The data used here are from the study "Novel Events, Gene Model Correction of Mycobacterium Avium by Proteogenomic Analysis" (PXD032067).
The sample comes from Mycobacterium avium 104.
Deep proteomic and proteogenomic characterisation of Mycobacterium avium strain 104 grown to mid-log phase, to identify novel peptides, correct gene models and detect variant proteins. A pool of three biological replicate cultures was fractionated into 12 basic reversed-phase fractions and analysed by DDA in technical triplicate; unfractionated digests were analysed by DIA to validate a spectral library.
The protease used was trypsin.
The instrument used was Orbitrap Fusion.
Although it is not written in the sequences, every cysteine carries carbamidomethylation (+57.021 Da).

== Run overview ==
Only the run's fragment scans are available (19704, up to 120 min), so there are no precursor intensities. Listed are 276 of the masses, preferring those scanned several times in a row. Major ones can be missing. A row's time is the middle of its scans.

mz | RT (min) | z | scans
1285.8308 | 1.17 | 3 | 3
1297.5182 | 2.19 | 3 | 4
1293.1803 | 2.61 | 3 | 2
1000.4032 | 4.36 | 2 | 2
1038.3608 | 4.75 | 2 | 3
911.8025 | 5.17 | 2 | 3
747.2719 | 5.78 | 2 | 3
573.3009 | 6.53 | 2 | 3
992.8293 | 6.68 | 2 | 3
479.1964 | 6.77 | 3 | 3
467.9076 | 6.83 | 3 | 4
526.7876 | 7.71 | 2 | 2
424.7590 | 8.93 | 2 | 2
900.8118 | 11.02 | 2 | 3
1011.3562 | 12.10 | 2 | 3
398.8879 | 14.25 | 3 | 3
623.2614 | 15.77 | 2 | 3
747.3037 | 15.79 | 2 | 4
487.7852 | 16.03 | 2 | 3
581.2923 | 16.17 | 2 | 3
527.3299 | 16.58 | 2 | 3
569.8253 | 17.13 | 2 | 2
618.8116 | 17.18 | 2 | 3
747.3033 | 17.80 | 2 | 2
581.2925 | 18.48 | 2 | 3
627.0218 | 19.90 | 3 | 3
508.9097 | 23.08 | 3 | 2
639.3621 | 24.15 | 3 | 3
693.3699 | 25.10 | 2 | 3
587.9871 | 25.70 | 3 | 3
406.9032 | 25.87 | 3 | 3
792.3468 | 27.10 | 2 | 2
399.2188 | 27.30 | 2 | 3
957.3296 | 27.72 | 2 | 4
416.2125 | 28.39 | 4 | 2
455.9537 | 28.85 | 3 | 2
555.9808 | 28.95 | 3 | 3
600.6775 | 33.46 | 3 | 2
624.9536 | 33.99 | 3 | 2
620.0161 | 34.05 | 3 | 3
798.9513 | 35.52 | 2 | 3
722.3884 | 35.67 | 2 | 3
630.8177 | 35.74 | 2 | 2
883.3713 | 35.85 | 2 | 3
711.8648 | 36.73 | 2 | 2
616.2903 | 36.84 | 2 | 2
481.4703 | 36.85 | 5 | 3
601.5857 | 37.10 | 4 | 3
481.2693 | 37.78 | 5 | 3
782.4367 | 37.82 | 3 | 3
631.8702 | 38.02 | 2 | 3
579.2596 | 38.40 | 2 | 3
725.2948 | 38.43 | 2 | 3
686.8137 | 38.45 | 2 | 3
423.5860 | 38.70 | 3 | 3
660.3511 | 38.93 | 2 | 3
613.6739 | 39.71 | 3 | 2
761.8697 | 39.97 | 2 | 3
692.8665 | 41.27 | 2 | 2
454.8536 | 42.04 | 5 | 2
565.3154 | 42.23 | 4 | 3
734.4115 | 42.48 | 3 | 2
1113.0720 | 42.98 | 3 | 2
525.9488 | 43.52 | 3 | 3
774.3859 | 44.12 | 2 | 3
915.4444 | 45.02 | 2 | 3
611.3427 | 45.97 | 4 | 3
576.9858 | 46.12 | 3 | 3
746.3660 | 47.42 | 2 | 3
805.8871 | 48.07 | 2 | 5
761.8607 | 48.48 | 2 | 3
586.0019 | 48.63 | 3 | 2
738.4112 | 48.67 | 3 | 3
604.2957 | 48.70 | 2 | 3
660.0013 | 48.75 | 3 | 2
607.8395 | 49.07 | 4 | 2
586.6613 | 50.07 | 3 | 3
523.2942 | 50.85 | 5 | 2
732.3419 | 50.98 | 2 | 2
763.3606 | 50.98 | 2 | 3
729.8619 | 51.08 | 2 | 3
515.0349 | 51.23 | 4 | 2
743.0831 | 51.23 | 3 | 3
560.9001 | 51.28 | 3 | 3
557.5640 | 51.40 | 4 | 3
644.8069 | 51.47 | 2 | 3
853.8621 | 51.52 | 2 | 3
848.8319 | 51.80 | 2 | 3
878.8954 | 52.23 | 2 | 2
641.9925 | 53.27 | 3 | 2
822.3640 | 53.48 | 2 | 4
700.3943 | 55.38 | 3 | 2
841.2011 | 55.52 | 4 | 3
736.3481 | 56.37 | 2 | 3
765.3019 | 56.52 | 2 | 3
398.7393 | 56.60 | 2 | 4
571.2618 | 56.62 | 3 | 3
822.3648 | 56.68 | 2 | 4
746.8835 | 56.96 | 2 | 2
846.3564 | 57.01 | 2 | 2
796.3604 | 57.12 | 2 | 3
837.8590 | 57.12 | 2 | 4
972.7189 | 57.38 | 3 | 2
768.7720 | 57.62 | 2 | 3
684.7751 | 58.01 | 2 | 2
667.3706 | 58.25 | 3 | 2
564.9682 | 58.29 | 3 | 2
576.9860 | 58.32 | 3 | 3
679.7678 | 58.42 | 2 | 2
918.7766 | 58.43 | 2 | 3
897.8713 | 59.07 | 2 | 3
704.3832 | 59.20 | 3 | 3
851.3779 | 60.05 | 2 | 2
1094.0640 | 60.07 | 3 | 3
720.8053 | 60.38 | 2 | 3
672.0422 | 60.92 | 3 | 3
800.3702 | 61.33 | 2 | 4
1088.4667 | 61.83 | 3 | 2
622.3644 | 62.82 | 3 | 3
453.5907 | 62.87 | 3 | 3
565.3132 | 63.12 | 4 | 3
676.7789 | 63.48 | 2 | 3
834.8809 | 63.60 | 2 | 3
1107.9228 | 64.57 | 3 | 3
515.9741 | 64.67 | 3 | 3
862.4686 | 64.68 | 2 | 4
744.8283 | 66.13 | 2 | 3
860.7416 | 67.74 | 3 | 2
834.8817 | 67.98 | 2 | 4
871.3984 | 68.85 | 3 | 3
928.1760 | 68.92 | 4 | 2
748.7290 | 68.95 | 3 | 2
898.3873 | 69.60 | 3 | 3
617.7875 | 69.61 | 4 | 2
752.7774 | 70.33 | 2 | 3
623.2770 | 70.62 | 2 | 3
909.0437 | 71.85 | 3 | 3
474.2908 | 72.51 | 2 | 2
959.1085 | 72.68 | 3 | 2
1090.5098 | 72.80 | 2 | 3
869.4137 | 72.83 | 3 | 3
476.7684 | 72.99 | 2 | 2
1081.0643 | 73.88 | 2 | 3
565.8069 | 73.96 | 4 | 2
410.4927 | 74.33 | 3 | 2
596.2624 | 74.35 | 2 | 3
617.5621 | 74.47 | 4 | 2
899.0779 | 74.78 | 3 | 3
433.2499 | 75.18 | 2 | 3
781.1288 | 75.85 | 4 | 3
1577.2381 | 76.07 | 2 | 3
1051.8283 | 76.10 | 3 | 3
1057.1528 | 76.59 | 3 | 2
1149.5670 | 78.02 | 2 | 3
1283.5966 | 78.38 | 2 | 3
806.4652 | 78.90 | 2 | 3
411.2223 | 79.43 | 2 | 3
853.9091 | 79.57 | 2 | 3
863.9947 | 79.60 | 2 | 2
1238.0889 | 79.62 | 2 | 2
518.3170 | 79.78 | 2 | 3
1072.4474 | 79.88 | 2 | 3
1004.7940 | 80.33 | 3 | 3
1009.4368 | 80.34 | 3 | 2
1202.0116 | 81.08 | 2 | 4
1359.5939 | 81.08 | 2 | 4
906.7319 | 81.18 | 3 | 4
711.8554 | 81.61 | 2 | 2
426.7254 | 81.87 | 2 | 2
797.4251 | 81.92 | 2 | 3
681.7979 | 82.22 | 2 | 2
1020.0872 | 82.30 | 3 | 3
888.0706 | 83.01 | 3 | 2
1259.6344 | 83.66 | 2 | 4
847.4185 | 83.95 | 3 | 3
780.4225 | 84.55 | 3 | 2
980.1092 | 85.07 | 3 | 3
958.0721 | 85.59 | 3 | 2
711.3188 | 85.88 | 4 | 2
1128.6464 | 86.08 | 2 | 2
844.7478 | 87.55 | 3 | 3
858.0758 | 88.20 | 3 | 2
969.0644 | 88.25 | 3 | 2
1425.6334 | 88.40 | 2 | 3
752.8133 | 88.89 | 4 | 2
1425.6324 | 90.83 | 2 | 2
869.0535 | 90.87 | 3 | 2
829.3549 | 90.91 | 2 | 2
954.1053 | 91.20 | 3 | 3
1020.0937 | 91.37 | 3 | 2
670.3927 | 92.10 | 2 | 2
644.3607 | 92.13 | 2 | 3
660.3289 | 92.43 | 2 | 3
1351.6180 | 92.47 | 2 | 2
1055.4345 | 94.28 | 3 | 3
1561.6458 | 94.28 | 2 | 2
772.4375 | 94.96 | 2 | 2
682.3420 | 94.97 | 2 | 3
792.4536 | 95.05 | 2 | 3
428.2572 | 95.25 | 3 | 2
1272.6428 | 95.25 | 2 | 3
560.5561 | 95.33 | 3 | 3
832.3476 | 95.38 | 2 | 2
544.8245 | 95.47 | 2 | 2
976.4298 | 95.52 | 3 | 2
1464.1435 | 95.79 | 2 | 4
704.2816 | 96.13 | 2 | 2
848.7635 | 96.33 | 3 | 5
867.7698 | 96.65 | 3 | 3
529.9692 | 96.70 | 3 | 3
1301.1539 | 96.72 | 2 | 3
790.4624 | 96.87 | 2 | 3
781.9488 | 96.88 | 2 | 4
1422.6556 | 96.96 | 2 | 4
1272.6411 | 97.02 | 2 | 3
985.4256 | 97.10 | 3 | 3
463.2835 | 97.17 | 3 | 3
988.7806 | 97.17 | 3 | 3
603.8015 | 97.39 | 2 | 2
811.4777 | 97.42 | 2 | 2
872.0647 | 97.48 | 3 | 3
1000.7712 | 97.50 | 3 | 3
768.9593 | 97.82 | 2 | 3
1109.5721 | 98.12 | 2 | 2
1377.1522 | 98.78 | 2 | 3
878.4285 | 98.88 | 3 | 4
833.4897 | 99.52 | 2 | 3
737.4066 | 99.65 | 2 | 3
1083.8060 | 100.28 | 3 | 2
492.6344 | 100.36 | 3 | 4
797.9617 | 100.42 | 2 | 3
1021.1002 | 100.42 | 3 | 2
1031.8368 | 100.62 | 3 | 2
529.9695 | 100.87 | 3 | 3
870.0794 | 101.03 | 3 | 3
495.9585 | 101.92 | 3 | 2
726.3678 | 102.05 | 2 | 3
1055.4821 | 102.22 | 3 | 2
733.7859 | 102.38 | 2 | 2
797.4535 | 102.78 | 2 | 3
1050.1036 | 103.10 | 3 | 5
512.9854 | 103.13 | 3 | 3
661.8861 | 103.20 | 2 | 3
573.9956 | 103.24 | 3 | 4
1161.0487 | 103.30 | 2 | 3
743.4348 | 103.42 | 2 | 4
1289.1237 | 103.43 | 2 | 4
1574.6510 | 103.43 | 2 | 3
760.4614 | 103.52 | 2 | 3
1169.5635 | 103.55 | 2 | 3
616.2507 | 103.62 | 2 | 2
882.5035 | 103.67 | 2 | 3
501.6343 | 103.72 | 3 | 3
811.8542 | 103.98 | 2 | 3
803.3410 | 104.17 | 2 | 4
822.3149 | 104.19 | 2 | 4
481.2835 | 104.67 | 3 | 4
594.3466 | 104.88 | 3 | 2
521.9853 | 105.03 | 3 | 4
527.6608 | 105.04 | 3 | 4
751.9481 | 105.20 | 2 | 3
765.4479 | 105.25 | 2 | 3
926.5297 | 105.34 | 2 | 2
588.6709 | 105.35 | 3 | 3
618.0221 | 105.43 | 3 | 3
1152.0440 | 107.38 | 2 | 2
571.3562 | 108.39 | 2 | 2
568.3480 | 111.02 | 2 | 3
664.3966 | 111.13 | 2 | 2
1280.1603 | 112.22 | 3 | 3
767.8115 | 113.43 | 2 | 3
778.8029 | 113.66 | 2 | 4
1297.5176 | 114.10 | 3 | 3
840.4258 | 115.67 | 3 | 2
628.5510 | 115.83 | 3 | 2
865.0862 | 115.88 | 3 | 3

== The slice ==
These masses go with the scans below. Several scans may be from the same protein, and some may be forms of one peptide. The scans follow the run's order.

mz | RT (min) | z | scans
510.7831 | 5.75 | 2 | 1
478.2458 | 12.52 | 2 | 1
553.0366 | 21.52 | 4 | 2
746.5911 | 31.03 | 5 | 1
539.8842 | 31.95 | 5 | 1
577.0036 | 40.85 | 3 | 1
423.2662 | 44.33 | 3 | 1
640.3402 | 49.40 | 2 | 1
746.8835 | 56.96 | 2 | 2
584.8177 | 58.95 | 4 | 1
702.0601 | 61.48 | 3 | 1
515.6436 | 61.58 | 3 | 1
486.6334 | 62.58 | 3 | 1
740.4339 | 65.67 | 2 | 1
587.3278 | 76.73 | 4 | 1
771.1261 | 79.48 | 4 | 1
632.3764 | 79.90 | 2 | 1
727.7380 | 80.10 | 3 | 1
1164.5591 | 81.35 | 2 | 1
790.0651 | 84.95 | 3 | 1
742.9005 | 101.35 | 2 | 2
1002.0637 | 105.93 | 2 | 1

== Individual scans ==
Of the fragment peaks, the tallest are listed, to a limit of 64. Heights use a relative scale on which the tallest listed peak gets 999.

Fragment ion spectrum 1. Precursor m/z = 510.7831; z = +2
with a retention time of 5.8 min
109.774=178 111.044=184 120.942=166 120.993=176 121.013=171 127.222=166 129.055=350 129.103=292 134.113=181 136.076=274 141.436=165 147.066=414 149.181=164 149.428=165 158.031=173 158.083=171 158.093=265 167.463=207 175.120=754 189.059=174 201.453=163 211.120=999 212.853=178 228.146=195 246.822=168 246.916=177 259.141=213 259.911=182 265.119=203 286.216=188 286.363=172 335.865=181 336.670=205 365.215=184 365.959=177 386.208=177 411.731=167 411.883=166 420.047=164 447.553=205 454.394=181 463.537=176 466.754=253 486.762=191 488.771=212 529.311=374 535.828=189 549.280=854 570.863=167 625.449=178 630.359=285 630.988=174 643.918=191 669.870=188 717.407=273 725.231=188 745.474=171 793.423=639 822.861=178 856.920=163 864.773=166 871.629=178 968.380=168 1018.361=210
Best match: ARYTGPVTR (confidence 99%)
From: Small ribosomal subunit protein uS4 (rpsD, A0QKU6)
Annotation: y1+ = 175.120 | y5+ = 529.311 | y6+ = 630.359 | y7+ = 793.423 | b2+ = 228.146 | b5+ = 549.280 | y1-NH3+ = 158.093 | y2-NH3+ = 259.141 | y8-NH3++ = 466.754 | b2-NH3+ = 211.120 | imm. Y = 136.076

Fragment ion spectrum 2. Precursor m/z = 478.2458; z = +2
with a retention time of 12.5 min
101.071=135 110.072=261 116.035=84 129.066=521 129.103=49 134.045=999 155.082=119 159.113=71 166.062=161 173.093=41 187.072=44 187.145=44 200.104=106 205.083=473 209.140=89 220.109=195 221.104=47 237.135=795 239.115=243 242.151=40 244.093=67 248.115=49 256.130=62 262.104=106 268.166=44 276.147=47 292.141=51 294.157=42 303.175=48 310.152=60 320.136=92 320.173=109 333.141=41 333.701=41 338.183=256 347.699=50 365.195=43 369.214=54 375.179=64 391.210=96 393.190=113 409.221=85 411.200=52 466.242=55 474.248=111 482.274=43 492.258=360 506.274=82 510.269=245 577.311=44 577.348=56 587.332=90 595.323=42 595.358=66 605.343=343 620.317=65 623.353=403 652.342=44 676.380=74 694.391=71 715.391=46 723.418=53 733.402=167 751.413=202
Best match: VHTATLAGAD (confidence 99%)
From: Acetyl-CoA acetyltransferase (MAV_1276, A0A0H3A1M3)
Annotation: y1+ = 134.045 | y2+ = 205.083 | y3+ = 262.104 | y4+ = 333.141 | b2+ = 237.135 | b3+ = 338.183 | b4+ = 409.221 | b5+ = 510.269 | b6+ = 623.353 | b7+ = 694.391 | b7++ = 347.699 | b8+ = 751.413 | y1-H2O+ = 116.035 | y2-H2O+ = 187.072 | y3-H2O+ = 244.093 | b3-H2O+ = 320.173 | b4-H2O+ = 391.210 | b5-H2O+ = 492.258 | b6-H2O+ = 605.343 | b6-H2O++ = 303.175 | b7-H2O+ = 676.380 | b8-H2O+ = 733.402 | a2+ = 209.140 | a5+ = 482.274 | a6+ = 595.358 | a8+ = 723.418 | int. AG-CO = 101.071 | int. AG = 129.066 | int. TA-H2O = 155.082 | int. TA = 173.093 | int. AGA = 200.104 | int. HT-H2O = 221.104 | int. HT = 239.115 | int. LAG = 242.151 | int. HTA-H2O = 292.141 | int. HTA = 310.152 | int. HTAT = 411.200 | imm. H = 110.072

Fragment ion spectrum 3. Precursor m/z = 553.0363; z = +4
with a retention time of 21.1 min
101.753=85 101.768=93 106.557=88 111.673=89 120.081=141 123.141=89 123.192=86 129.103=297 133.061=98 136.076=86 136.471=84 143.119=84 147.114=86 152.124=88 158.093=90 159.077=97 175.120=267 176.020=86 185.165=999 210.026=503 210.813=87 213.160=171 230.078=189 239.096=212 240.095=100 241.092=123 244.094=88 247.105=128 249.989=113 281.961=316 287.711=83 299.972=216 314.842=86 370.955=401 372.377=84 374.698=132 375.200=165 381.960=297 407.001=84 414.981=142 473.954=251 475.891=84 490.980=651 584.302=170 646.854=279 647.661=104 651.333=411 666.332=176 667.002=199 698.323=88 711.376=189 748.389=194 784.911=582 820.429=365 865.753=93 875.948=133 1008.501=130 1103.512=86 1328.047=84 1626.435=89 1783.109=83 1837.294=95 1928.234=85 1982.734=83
Best match: LVGGDQAFEKRPYPPGQHGR (confidence 90%)
From: Small ribosomal subunit protein uS4 (rpsD, A0QKU6)
Annotation: y1+ = 175.120 | y6+ = 651.333 | y7+ = 748.389 | y7++ = 374.698 | y9+ = 1008.501 | y11++ = 646.854 | y12++ = 711.376 | y13++ = 784.911 | y14++ = 820.429 | y18+++ = 666.332 | b2+ = 213.160 | y1-NH3+ = 158.093 | y15-NH3++ = 875.948 | a2+ = 185.165 | int. GGD = 230.078 | imm. F = 120.081 | imm. Y = 136.076

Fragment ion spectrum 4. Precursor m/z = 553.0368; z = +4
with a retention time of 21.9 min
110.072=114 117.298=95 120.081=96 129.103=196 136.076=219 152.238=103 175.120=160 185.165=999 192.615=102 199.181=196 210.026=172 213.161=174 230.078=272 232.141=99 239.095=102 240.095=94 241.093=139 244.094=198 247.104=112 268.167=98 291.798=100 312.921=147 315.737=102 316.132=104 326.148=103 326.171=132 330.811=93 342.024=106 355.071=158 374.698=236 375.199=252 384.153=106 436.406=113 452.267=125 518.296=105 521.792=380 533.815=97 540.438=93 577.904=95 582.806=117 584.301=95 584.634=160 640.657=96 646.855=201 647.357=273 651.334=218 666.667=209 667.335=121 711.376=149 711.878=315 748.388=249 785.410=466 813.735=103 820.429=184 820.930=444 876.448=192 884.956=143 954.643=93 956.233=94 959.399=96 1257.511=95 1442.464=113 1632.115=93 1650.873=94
The same precursor as scan 3. The peaks in common include scan 3's b2+, y1+, y6+, y7+, y7++, y11++, y12++ and y14++.
Best match: LVGGDQAFEKRPYPPGQHGR (confidence 90%)
From: Small ribosomal subunit protein uS4 (rpsD, A0QKU6)
Annotation: y1+ = 175.120 | y2+ = 232.141 | y6+ = 651.334 | y6++ = 326.171 | y7+ = 748.388 | y7++ = 374.698 | y10++ = 582.806 | y11++ = 646.855 | y12++ = 711.376 | y14++ = 820.429 | b2+ = 213.161 | a2+ = 185.165 | int. GGD = 230.078 | imm. H = 110.072 | imm. F = 120.081 | imm. Y = 136.076 | y11++ isotope = 647.357

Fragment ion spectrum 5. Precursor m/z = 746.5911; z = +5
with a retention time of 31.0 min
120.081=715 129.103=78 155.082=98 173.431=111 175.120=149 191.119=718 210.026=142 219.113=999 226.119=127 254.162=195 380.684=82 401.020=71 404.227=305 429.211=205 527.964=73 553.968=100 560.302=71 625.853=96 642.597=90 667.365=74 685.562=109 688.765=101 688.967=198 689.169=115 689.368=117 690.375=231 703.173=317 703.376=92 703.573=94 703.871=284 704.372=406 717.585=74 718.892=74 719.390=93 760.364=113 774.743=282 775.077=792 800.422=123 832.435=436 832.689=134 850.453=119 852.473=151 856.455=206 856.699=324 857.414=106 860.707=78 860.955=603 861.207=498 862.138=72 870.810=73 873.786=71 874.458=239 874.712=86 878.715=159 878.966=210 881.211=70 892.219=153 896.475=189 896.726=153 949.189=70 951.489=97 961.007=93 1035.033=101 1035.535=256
Best match: FAAPGAPGRQRPAEPRPAPPQRPPTQAAPPSGDQTR with an M+1 precursor (confidence 85%)
From: MmpL3 protein (MAV_4968, A0A0H2ZYQ2)
Annotation: y1+ = 175.120 | y3+ = 404.227 | y7+ = 760.364 | y7++ = 380.684 | y8+ = 857.414 | y8++ = 429.211 | y20++ = 1035.033 | y22+++ = 774.743 | y25+++ = 873.786 | b2+ = 219.113 | b14++ = 703.871 | b16+++ = 553.968 | b17++ = 878.966 | a2+ = 191.119 | int. APG = 226.119 | imm. F = 120.081 | b14++ isotope = 704.372 | y22+++ isotope = 775.077 | y20++ isotope = 1035.535

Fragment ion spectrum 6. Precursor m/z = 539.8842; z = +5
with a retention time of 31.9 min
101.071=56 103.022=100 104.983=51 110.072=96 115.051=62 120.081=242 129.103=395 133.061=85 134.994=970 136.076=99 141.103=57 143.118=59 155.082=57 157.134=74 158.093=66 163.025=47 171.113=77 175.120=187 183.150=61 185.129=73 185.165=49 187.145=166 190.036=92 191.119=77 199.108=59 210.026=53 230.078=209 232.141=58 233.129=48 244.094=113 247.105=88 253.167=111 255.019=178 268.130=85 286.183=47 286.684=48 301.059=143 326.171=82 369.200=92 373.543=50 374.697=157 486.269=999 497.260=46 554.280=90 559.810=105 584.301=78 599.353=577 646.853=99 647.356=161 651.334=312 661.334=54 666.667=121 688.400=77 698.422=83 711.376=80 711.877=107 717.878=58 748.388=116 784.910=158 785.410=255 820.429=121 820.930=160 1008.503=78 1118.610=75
Best match: LRTDLVGGDQAFEKRPYPPGQHGR with an M+1 precursor (confidence 99%)
From: Small ribosomal subunit protein uS4 (rpsD, A0QKU6)
Annotation: y1+ = 175.120 | y2+ = 232.141 | y3+ = 369.200 | y4+ = 497.260 | y5+ = 554.280 | y6+ = 651.334 | y6++ = 326.171 | y7+ = 748.388 | y7++ = 374.697 | y9+ = 1008.503 | y11++ = 646.853 | y12++ = 711.376 | y13++ = 784.910 | y14++ = 820.429 | b4+ = 486.269 | b5+ = 599.353 | b6+ = 698.422 | y1-NH3+ = 158.093 | b2-NH3+ = 253.167 | int. GG = 115.051 | int. PG = 155.082 | int. GGD = 230.078 | int. DQ = 244.094 | imm. Q = 101.071 | imm. H = 110.072 | imm. F = 120.081 | imm. Y = 136.076 | y11++ isotope = 647.356 | y12++ isotope = 711.877 | y13++ isotope = 785.410 | y14++ isotope = 820.930

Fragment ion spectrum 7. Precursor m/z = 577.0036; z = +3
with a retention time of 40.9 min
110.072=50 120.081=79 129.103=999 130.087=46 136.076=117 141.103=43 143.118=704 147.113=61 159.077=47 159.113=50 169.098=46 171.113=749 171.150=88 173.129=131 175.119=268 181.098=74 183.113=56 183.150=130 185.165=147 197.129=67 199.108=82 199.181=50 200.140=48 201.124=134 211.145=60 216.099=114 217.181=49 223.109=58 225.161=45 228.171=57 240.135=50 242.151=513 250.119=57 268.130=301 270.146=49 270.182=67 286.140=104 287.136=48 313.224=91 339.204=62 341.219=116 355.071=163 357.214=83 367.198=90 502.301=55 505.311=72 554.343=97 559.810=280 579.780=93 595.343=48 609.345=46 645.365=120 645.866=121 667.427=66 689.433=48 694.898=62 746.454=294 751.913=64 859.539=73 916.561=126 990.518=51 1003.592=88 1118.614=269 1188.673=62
Best match: AVAVVTGGASGLGLATTKR (confidence 99%)
From: 3-Hydroxyacyl-CoA dehydrogenase (MAV_1285, A0A0H2ZXS5)
Annotation: y1+ = 175.119 | y4+ = 505.311 | y6+ = 689.433 | y7+ = 746.454 | y8+ = 859.539 | y9+ = 916.561 | y10+ = 1003.592 | y10++ = 502.301 | y13+ = 1188.673 | y14++ = 645.365 | y15++ = 694.898 | b2+ = 171.113 | b3+ = 242.151 | b4+ = 341.219 | a2+ = 143.118 | a4+ = 313.224 | int. TGG = 216.099 | int. VAV = 270.182 | int. TGGA = 287.136 | int. VVTG = 357.214 | y14++ isotope = 645.866

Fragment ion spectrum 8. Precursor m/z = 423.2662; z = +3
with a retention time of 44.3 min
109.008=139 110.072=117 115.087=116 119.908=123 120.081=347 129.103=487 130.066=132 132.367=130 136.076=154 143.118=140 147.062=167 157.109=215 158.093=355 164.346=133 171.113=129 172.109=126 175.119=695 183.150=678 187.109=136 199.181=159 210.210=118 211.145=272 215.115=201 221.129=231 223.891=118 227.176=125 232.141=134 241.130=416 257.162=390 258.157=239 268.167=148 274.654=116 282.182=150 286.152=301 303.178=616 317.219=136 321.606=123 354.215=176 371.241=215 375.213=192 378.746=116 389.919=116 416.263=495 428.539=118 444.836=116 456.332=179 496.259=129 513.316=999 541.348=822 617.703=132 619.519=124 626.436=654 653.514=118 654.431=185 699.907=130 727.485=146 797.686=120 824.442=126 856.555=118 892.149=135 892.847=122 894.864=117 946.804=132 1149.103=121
Best match: TRLLGITPLAGR (confidence 99%)
From: 2'-hydroxybiphenyl-2-sulfinate desulfinase (MAV_3808, A0A0H3A3M7)
Annotation: y1+ = 175.119 | y2+ = 232.141 | y3+ = 303.178 | y4+ = 416.263 | y5+ = 513.316 | y5++ = 257.162 | b2+ = 258.157 | b3+ = 371.241 | b5+ = 541.348 | b6+ = 654.431 | y1-H2O+ = 157.109 | y1-NH3+ = 158.093 | y2-NH3+ = 215.115 | y3-NH3+ = 286.152 | b2-NH3+ = 241.130 | b3-NH3+ = 354.215 | a6+ = 626.436 | int. LG-CO = 143.118 | int. LG = 171.113 | int. PL-CO = 183.150 | int. LL-CO = 199.181 | int. PL = 211.145 | int. LL = 227.176 | int. PLA = 282.182

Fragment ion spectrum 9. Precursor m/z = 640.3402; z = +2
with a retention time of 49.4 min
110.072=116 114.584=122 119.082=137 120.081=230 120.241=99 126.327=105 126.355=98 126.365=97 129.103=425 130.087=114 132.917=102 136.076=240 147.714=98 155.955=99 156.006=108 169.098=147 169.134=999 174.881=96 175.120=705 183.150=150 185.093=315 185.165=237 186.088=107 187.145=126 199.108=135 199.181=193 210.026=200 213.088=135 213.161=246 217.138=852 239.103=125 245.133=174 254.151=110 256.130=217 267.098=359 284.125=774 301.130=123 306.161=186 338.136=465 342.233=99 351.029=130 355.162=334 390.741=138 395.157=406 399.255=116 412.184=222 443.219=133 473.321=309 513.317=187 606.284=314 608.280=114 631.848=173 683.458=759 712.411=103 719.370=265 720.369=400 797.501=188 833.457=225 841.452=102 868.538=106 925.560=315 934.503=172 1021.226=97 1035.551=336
Best match: IMTTLLYHMR with an M+1 precursor (confidence 80%)
From: Acetyl-CoA acetyltransferase (MAV_1276, A0A0H3A1M3), if the peptide is right
Annotation: y1+ = 175.120 | y2+ = 306.161 | y3+ = 443.219 | y4+ = 606.284 | y5+ = 719.370 | b2+ = 245.133 | a2+ = 217.138 | imm. H = 110.072 | imm. Y = 136.076 | y5+ isotope = 720.369

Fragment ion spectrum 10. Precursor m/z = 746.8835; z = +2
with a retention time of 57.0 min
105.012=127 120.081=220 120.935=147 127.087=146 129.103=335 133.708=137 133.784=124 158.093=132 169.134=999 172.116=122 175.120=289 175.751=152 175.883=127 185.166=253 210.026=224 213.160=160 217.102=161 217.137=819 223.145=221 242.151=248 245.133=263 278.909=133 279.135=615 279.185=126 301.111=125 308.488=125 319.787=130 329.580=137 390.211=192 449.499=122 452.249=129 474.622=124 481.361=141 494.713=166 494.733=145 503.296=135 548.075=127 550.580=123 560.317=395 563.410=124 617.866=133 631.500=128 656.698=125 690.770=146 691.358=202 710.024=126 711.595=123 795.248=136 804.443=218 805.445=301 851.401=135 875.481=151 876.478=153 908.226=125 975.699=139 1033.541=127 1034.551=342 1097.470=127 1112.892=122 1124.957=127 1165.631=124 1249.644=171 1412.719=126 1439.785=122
Best match: IMSGAGTALMGIGSAR (confidence 99%)
From: Cell division protein FtsZ (ftsZ, A0AAI8X2L5)
Annotation: y1+ = 175.120 | y4+ = 390.211 | y5+ = 503.296 | y6+ = 560.317 | y7+ = 691.358 | y8+ = 804.443 | y9+ = 875.481 | y11+ = 1033.541 | b2+ = 245.133 | y1-NH3+ = 158.093 | a2+ = 217.137 | y9+ isotope = 876.478

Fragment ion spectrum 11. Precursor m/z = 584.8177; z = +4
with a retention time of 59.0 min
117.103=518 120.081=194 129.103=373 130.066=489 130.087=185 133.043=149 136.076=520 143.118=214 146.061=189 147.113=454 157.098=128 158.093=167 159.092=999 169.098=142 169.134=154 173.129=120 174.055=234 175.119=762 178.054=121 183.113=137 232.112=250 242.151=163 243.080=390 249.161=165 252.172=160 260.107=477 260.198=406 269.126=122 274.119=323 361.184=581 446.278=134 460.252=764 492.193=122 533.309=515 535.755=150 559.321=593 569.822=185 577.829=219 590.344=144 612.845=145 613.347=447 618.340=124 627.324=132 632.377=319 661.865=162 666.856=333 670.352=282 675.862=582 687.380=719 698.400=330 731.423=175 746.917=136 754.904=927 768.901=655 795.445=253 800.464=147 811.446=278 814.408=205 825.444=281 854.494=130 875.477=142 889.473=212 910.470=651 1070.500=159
Best match: IARETAGDRPVPSWLQVVGER (confidence 90%)
From: Small ribosomal subunit protein uS4 (rpsD, A0QKU6)
Annotation: y1+ = 175.119 | y3+ = 361.184 | y4+ = 460.252 | y5+ = 559.321 | y6+ = 687.380 | y7+ = 800.464 | b8+ = 814.408 | b13++ = 675.862 | b14++ = 768.901 | b15++ = 825.444 | b16++ = 889.473 | y1-NH3+ = 158.093 | y6-NH3+ = 670.352 | b13-H2O++ = 666.856 | imm. W = 159.092

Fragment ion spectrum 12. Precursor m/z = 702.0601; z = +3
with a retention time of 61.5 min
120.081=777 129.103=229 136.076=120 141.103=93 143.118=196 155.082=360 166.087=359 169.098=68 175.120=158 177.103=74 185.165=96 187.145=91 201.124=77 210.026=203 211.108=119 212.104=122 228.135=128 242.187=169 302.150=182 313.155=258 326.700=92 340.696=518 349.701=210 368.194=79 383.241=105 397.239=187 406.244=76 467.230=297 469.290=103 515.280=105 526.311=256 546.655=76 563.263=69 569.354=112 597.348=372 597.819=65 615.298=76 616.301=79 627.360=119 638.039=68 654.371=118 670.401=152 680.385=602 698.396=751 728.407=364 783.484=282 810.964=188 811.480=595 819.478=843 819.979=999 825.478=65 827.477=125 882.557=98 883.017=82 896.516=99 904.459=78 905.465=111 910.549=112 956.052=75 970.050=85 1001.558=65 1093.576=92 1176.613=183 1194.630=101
Best match: none found

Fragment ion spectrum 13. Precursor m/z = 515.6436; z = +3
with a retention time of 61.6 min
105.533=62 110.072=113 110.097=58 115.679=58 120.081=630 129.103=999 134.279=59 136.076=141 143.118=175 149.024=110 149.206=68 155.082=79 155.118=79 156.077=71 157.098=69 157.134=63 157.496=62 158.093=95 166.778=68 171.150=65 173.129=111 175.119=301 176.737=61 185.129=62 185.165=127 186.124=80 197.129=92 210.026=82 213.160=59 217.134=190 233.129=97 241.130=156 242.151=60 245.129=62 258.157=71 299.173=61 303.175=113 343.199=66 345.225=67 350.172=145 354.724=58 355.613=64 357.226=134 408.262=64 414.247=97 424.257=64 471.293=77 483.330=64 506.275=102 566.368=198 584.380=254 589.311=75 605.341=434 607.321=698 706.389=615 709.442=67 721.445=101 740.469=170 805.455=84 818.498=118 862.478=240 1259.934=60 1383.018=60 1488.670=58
Best match: KLGALTVGVVTRPFS (confidence 99%)
From: Cell division protein FtsZ (ftsZ, A0AAI8X2L5)
Annotation: y3+ = 350.172 | y4+ = 506.275 | y5+ = 607.321 | y6+ = 706.389 | y7+ = 805.455 | y8+ = 862.478 | b5+ = 483.330 | b6+ = 584.380 | b8+ = 740.469 | y4-NH3++ = 245.129 | y5-H2O+ = 589.311 | b6-H2O+ = 566.368 | int. LGA = 242.151 | int. GALT = 343.199 | int. VTR = 357.226 | imm. F = 120.081

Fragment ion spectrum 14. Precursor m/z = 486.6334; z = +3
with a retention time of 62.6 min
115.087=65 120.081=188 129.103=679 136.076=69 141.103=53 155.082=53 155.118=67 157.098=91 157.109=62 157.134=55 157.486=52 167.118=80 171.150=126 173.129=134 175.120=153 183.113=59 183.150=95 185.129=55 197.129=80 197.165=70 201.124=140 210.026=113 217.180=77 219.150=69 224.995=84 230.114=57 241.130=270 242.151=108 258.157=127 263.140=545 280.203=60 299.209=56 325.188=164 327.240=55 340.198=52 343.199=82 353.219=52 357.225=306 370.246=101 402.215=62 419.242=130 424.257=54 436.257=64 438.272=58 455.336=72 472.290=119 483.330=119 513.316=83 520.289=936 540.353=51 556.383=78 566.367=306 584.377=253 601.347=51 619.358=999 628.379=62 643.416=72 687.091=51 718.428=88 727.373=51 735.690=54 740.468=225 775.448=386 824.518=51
Compared with scan 13, the neutral mass is about 87.03 Da lighter. Shared peaks include that scan's b5+, b6+ and b8+. Moved by the same mass: that scan's y3+ to 263.140 (y2+ here), y4+ to 419.242 (y3+ here), y5+ to 520.289 (y4+ here), y6+ to 619.358 (y5+ here), y7+ to 718.428 (y6+ here).
Best match: KLGALTVGVVTRPF (confidence 99%)
From: Cell division protein FtsZ (ftsZ, A0AAI8X2L5)
Annotation: y2+ = 263.140 | y3+ = 419.242 | y4+ = 520.289 | y5+ = 619.358 | y6+ = 718.428 | y7+ = 775.448 | b3+ = 299.209 | b4+ = 370.246 | b5+ = 483.330 | b6+ = 584.377 | b8+ = 740.468 | y3-NH3+ = 402.215 | y5-H2O+ = 601.347 | b3-H2O++ = 141.103 | b4-NH3+ = 353.219 | b6-H2O+ = 566.367 | a5+ = 455.336 | a6+ = 556.383 | int. VG-CO = 129.103 | int. VG = 157.098 | int. AL-CO = 157.134 | int. TV-CO = 173.129 | int. TV-H2O = 183.113 | int. AL = 185.129 | int. TV = 201.124 | int. LGA = 242.151 | int. TR = 258.157 | int. GALT = 343.199 | int. VTR = 357.225 | imm. F = 120.081

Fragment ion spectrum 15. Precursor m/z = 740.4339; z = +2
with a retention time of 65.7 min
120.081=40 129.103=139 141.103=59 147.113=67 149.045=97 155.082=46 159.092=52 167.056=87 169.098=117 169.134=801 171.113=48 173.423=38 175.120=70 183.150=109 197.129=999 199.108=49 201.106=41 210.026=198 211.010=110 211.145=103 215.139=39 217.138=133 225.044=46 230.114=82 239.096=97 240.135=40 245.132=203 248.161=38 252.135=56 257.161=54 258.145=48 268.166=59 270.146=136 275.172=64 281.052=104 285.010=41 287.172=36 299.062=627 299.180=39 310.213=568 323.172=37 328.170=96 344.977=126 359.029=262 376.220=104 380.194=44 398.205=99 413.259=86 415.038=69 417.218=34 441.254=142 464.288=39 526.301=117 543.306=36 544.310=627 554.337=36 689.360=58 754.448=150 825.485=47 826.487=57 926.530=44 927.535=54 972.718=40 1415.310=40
Best match: PVIMLTAPIPATQK (confidence 99%)
From: Acetyl-CoA acetyltransferase (MAV_1276, A0A0H3A1M3)
Annotation: y1+ = 147.113 | y2+ = 275.172 | y3+ = 376.220 | y5+ = 544.310 | y7+ = 754.448 | y8+ = 825.485 | y9+ = 926.530 | b2+ = 197.129 | b3+ = 310.213 | b4+ = 441.254 | b5+ = 554.337 | y1-H2O+ = 129.103 | y2-H2O+ = 257.161 | y2-NH3+ = 258.145 | y5-H2O+ = 526.301 | a2+ = 169.134 | a4+ = 413.259 | int. AP-CO = 141.103 | int. AP = 169.098 | int. PI-CO = 183.150 | int. PI = 211.145 | int. LT = 215.139 | int. IM-CO = 217.138 | int. TQ = 230.114 | int. IM = 245.132 | int. TAP-H2O = 252.135 | int. TAP = 270.146 | int. PATQ = 398.205 | int. MLTA = 417.218

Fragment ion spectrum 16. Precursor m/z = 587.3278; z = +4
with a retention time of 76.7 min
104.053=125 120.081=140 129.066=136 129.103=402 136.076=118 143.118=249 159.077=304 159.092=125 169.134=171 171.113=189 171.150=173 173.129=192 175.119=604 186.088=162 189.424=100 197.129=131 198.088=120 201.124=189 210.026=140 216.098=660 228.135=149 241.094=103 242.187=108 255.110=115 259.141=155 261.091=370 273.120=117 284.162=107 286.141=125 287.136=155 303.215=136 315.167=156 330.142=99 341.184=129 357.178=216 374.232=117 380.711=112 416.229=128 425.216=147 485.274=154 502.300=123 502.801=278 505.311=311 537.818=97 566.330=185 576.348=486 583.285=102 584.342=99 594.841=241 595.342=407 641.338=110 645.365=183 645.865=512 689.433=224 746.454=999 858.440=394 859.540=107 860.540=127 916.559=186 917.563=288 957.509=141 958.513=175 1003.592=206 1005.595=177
Best match: MEIKDAVAVVTGGASGLGLATTKR with an M+1 precursor (confidence 99%)
From: 3-Hydroxyacyl-CoA dehydrogenase (MAV_1285, A0A0H2ZXS5)
Annotation: y1+ = 175.119 | y2+ = 303.215 | y4+ = 505.311 | y5+ = 576.348 | y6+ = 689.433 | y7+ = 746.454 | y8+ = 859.540 | y9+ = 916.559 | y10+ = 1003.592 | y10++ = 502.300 | y11++ = 537.818 | y12++ = 566.330 | y13++ = 594.841 | y14++ = 645.365 | b2+ = 261.091 | b8+ = 858.440 | b9+ = 957.509 | int. GGA = 186.088 | int. TGG-H2O = 198.088 | int. TGG = 216.098 | int. GLG = 228.135 | int. GGAS = 273.120 | int. DAV = 286.141 | int. TGGA = 287.136 | int. KDA = 315.167 | int. DAVA = 357.178 | imm. M = 104.053 | y10++ isotope = 502.801 | y13++ isotope = 595.342 | y14++ isotope = 645.865 | y8+ isotope = 860.540 | y9+ isotope = 917.563 | b9+ isotope = 958.513

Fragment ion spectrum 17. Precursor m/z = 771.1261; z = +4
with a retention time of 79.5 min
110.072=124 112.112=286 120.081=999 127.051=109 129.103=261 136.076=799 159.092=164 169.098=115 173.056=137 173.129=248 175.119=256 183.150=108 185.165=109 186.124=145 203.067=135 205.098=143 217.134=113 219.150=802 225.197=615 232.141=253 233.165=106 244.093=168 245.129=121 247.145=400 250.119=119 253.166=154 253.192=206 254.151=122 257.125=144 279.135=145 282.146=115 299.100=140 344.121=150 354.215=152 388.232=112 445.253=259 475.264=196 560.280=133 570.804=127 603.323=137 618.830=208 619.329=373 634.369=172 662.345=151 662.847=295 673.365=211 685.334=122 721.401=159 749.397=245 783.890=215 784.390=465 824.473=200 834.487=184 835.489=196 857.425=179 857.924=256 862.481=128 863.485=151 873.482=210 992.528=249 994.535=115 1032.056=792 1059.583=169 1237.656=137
Best match: IRTGSFSIN[+0.9840]GGNYFGADSPFGGFKQSGVGR (confidence 70%) / IRTGSFSINGGN[+0.9840]YFGADSPFGGFKQSGVGR (confidence 15%)
From: Aldehyde dehydrogenase (NAD) family protein (MAV_0944, A0A0H2ZXY3)
Annotation for the first candidate: y1+ = 175.119 | y2+ = 232.141 | y4+ = 388.232 | y5+ = 475.264 | y6+ = 603.323 | y10+ = 992.528 | y12++ = 618.830 | y13++ = 662.345 | y16++ = 783.890 | y17++ = 857.425 | b3++ = 186.124 | b7+ = 749.397 | b8+ = 862.481 | b2-NH3+ = 253.166 | b3-NH3+ = 354.215 | a7+ = 721.401 | a8+ = 834.487 | int. GAD = 244.093 | int. N[+0.9840]GGN = 344.121 | imm. F = 120.081 | imm. Y = 136.076 | a8+ isotope = 835.489 | y17++ isotope = 857.924

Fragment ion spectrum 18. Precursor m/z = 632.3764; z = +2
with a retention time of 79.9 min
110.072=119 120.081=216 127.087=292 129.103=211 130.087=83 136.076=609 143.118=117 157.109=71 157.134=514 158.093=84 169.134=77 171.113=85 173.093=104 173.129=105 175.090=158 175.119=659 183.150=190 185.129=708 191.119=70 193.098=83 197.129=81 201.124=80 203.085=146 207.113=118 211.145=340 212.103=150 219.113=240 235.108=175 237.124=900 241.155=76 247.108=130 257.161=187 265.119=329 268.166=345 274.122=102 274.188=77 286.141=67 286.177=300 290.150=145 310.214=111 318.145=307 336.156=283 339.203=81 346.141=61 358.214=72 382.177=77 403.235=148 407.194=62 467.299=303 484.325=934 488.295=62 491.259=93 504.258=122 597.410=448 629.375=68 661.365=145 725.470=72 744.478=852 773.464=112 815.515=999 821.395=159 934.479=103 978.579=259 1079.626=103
Best match: LATYAFLPIVR (confidence 99%)
From: Isocitrate dehydrogenase [NADP] (MAV_4313, A0A0H2ZT90)
Annotation: y1+ = 175.119 | y2+ = 274.188 | y4+ = 484.325 | y5+ = 597.410 | y6+ = 744.478 | y7+ = 815.515 | y8+ = 978.579 | y9+ = 1079.626 | b2+ = 185.129 | b3+ = 286.177 | y1-H2O+ = 157.109 | y1-NH3+ = 158.093 | y2-NH3+ = 257.161 | y4-NH3+ = 467.299 | b3-H2O+ = 268.166 | a2+ = 157.134 | int. AT = 173.093 | int. LP-CO = 183.150 | int. AF-CO = 191.119 | int. YA-CO = 207.113 | int. LP = 211.145 | int. AF = 219.113 | int. YA = 235.108 | int. TY-CO = 237.124 | int. TY-H2O = 247.108 | int. TY = 265.119 | int. PIV = 310.214 | int. ATY-H2O = 318.145 | int. ATY = 336.156 | int. FLP = 358.214 | int. YAF = 382.177 | int. ATYA = 407.194 | imm. F = 120.081 | imm. Y = 136.076

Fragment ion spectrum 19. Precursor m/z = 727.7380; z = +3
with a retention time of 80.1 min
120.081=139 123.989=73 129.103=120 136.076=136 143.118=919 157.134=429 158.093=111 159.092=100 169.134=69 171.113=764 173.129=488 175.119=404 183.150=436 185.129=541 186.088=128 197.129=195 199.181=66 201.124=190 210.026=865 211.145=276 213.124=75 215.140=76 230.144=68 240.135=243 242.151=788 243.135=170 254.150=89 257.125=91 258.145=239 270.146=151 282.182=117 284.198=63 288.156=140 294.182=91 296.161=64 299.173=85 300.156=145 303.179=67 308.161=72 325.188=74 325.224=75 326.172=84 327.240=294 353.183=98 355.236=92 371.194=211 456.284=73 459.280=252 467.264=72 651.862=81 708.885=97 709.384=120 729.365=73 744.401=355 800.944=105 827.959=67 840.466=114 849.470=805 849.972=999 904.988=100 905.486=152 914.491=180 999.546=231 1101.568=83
Best match: LAGLEPIANALTGTIATDQRR (confidence 99%)
From: MmpL3 protein (MAV_4968, A0A0H2ZYQ2)
Annotation: y1+ = 175.119 | y3+ = 459.280 | y3++ = 230.144 | y12++ = 651.862 | y13++ = 708.885 | y14++ = 744.401 | y15++ = 800.944 | y16++ = 849.470 | b2+ = 185.129 | b3+ = 242.151 | b4+ = 355.236 | y1-NH3+ = 158.093 | y6-NH3+ = 729.365 | y10-NH3+ = 1101.568 | y16-H2O++ = 840.466 | y17-H2O++ = 904.988 | y17-NH3++ = 905.486 | a2+ = 157.134 | a4+ = 327.240 | int. ANA = 257.125 | int. PIA = 282.182 | int. IAN = 299.173 | int. GLE = 300.156 | int. AGLE = 371.194 | int. PIANA = 467.264 | y13++ isotope = 709.384 | y16++ isotope = 849.972

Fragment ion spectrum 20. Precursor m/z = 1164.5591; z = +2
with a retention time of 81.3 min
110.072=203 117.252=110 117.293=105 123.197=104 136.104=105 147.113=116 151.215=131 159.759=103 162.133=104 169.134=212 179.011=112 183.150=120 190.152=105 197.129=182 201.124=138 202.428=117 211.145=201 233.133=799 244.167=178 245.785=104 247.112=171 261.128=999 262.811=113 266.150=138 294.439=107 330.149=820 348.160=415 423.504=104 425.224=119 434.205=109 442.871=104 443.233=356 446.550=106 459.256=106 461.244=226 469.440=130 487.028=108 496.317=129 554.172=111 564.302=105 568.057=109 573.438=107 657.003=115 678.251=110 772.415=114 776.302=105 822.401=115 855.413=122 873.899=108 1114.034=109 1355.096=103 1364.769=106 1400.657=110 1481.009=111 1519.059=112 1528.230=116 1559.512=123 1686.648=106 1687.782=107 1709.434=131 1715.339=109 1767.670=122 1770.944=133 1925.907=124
Best match: M[+15.9949]LSIVPLMSGGGMYETGAGGSAPK with an M+1 precursor (confidence 80%)
From: Isocitrate dehydrogenase [NADP] (MAV_4313, A0A0H2ZT90), if the peptide is right
Annotation: y1+ = 147.113 | y2+ = 244.167 | y5+ = 459.256 | b2+ = 261.128 | b3+ = 348.160 | b4+ = 461.244 | b2-CH4SO+ = 197.129 | b3-H2O+ = 330.149 | b4-H2O+ = 443.233 | b5-CH4SO+ = 496.317 | a2+ = 233.133

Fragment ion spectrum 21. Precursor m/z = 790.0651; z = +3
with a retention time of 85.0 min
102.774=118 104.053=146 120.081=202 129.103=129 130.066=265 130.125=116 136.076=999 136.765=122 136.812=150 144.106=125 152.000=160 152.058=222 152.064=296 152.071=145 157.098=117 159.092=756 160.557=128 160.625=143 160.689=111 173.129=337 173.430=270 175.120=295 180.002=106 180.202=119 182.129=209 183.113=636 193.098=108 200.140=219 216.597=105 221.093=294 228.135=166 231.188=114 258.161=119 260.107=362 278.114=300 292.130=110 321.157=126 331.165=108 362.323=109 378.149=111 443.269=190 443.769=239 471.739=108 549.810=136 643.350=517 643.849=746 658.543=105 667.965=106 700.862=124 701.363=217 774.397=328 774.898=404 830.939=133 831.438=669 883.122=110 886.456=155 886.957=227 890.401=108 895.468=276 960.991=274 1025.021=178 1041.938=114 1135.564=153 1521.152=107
Best match: VGYGAMQLFDTSPDEAAAVLRR with an M+1 precursor (confidence 70%) / VGYGAMQ[+0.9840]LFDTSPDEAAAVLRR (confidence 20%)
The 1 Da shift has two readings: isotope or deamidation.
From: Putative oxidoreductase YdbC (MAV_4594, A0A0H2ZSY6)
Annotation for the first candidate: y1+ = 175.120 | y8++ = 443.269 | y12++ = 643.350 | y13++ = 700.862 | y14++ = 774.397 | y15++ = 830.939 | b2+ = 157.098 | y16-NH3++ = 886.456 | a2+ = 129.103 | int. GAM = 260.107 | int. GYG = 278.114 | int. YGA = 292.130 | imm. M = 104.053 | imm. F = 120.081 | imm. Y = 136.076 | y8++ isotope = 443.769 | y12++ isotope = 643.849 | y13++ isotope = 701.363 | y14++ isotope = 774.898 | y15++ isotope = 831.438 | y16-NH3++ isotope = 886.957

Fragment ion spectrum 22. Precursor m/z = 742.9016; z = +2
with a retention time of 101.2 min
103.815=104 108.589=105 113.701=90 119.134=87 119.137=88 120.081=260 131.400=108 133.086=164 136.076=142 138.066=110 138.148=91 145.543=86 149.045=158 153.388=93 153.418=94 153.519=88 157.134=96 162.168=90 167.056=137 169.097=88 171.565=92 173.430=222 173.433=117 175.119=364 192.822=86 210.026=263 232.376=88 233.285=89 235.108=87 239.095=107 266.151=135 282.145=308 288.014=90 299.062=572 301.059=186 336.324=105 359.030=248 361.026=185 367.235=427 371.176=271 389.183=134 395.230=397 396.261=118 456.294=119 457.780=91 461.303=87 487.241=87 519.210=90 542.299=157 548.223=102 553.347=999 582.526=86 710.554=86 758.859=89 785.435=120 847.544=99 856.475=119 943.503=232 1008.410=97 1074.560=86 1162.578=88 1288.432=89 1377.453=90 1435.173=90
Best match: [-17.0265]-QVALFSATMPPAIR (confidence 99%)
From: ATP-dependent RNA helicase DeaD (deaD, A0A0H2ZS46)
Annotation: y1+ = 175.119 | y4+ = 456.294 | y5+ = 553.347 | y7+ = 785.435 | y8+ = 856.475 | y9+ = 943.503 | b3+ = 282.145 | b4+ = 395.230 | b5+ = 542.299 | a4+ = 367.235 | int. PPA = 266.151 | imm. F = 120.081

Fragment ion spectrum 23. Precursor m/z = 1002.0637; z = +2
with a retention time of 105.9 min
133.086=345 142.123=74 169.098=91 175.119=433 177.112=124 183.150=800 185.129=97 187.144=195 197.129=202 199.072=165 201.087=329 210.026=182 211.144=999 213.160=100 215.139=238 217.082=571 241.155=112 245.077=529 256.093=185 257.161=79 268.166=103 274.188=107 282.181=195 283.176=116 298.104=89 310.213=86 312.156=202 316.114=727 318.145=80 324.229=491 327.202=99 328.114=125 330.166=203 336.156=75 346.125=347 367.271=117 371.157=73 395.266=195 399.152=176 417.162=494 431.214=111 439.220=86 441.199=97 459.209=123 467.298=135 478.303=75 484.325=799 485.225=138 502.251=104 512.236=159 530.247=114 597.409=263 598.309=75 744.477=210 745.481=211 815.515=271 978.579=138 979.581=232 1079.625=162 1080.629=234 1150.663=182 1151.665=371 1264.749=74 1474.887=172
Relative to scan 18, this peptide measures about 739.37 Da heavier. Recurring here: scan 18's y1+, y2+, y4+, y5+, y6+, y7+, y8+ and y9+.
Best match: LTDEAPLLATYAFLPIVR (confidence 99%)
From: Isocitrate dehydrogenase [NADP] (MAV_4313, A0A0H2ZT90)
Annotation: y1+ = 175.119 | y2+ = 274.188 | y4+ = 484.325 | y5+ = 597.409 | y6+ = 744.477 | y7+ = 815.515 | y8+ = 978.579 | y9+ = 1079.625 | y10+ = 1150.663 | b2+ = 215.139 | b3+ = 330.166 | b4+ = 459.209 | b5+ = 530.247 | y2-NH3+ = 257.161 | y4-NH3+ = 467.298 | b2-H2O+ = 197.129 | b3-H2O+ = 312.156 | b4-H2O+ = 441.199 | b5-H2O+ = 512.236 | a2+ = 187.144 | a4+ = 431.214 | a5+ = 502.251 | int. APL = 282.181 | int. DEA-H2O = 298.104 | int. PIV = 310.213 | int. DEA = 316.114 | int. ATY-H2O = 318.145 | int. PLL = 324.229 | int. TDE-H2O = 328.114 | int. ATY = 336.156 | int. TDE = 346.125 | int. APLL = 395.266 | int. TDEA = 417.162

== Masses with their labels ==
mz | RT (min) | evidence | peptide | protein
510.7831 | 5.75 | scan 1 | ARYTGPVTR | rpsD
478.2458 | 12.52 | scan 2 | VHTATLAGAD | Acetyl-CoA acetyltransferase (A0A0H3A1M3)
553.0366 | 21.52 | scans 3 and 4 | LVGGDQAFEKRPYPPGQHGR | rpsD
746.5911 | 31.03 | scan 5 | FAAPGAPGRQRPAEPRPAPPQRPPTQAAPPSGDQTR with an M+1 precursor | MmpL3 protein (A0A0H2ZYQ2)
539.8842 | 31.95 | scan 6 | LRTDLVGGDQAFEKRPYPPGQHGR with an M+1 precursor | rpsD
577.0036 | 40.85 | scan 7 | AVAVVTGGASGLGLATTKR | 3-Hydroxyacyl-CoA dehydrogenase (A0A0H2ZXS5)
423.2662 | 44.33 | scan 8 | TRLLGITPLAGR | 2'-hydroxybiphenyl-2-sulfinate desulfinase (A0A0H3A3M7)
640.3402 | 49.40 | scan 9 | IMTTLLYHMR with an M+1 precursor (uncertain) | Acetyl-CoA acetyltransferase (A0A0H3A1M3), if the peptide is right
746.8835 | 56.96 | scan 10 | IMSGAGTALMGIGSAR | ftsZ
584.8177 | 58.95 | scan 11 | IARETAGDRPVPSWLQVVGER | rpsD
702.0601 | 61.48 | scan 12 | unknown | -
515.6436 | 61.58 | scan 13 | KLGALTVGVVTRPFS | ftsZ
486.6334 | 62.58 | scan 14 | KLGALTVGVVTRPF | ftsZ
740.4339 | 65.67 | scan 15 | PVIMLTAPIPATQK | Acetyl-CoA acetyltransferase (A0A0H3A1M3)
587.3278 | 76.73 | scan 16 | MEIKDAVAVVTGGASGLGLATTKR with an M+1 precursor | 3-Hydroxyacyl-CoA dehydrogenase (A0A0H2ZXS5)
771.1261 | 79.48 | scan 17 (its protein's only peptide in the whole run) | IRTGSFSIN[+0.9840]GGNYFGADSPFGGFKQSGVGR (uncertain) | Aldehyde dehydrogenase (NAD) family protein (A0A0H2ZXY3) (rests on one peptide)
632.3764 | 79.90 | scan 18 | LATYAFLPIVR | Isocitrate dehydrogenase [NADP] (A0A0H2ZT90)
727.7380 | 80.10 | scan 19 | LAGLEPIANALTGTIATDQRR | MmpL3 protein (A0A0H2ZYQ2)
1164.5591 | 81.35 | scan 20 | M[+15.9949]LSIVPLMSGGGMYETGAGGSAPK with an M+1 precursor (uncertain) | Isocitrate dehydrogenase [NADP] (A0A0H2ZT90), if the peptide is right
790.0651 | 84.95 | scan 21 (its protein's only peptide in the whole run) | VGYGAMQLFDTSPDEAAAVLRR with an M+1 precursor (uncertain) | Putative oxidoreductase YdbC (A0A0H2ZSY6) (rests on one peptide)
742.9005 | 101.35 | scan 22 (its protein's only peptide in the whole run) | [-17.0265]-QVALFSATMPPAIR | deaD (rests on one peptide)
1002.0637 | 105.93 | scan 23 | LTDEAPLLATYAFLPIVR | Isocitrate dehydrogenase [NADP] (A0A0H2ZT90)

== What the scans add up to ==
- Scans 1, 3, 4, 6 and 11: 4 peptides of Small ribosomal subunit protein uS4 (rpsD, A0QKU6). These scans cover residues 2-10, 15-38 and 152-172 of its 201 residues.
- Scans 2 and 15: 2 peptides of Acetyl-CoA acetyltransferase (MAV_1276, A0A0H3A1M3). These scans cover residues 265-288 of its 382 residues. Scan 9 may belong here too.
- Scans 5 and 19: 2 peptides of MmpL3 protein (MAV_4968, A0A0H2ZYQ2). These scans cover residues 160-180 and 835-870 of its 949 residues.
- Scans 7 and 16: 2 peptides of 3-Hydroxyacyl-CoA dehydrogenase (MAV_1285, A0A0H2ZXS5). These scans cover residues 1-24 of its 254 residues.
- Scans 10, 13 and 14: 3 peptides of Cell division protein FtsZ (ftsZ, A0AAI8X2L5). These scans cover residues 121-135 and 215-230 of its 387 residues.
- Scans 18 and 23: 2 peptides of Isocitrate dehydrogenase [NADP] (MAV_4313, A0A0H2ZT90). These scans cover residues 12-29 of its 745 residues. Scan 20 may belong here too.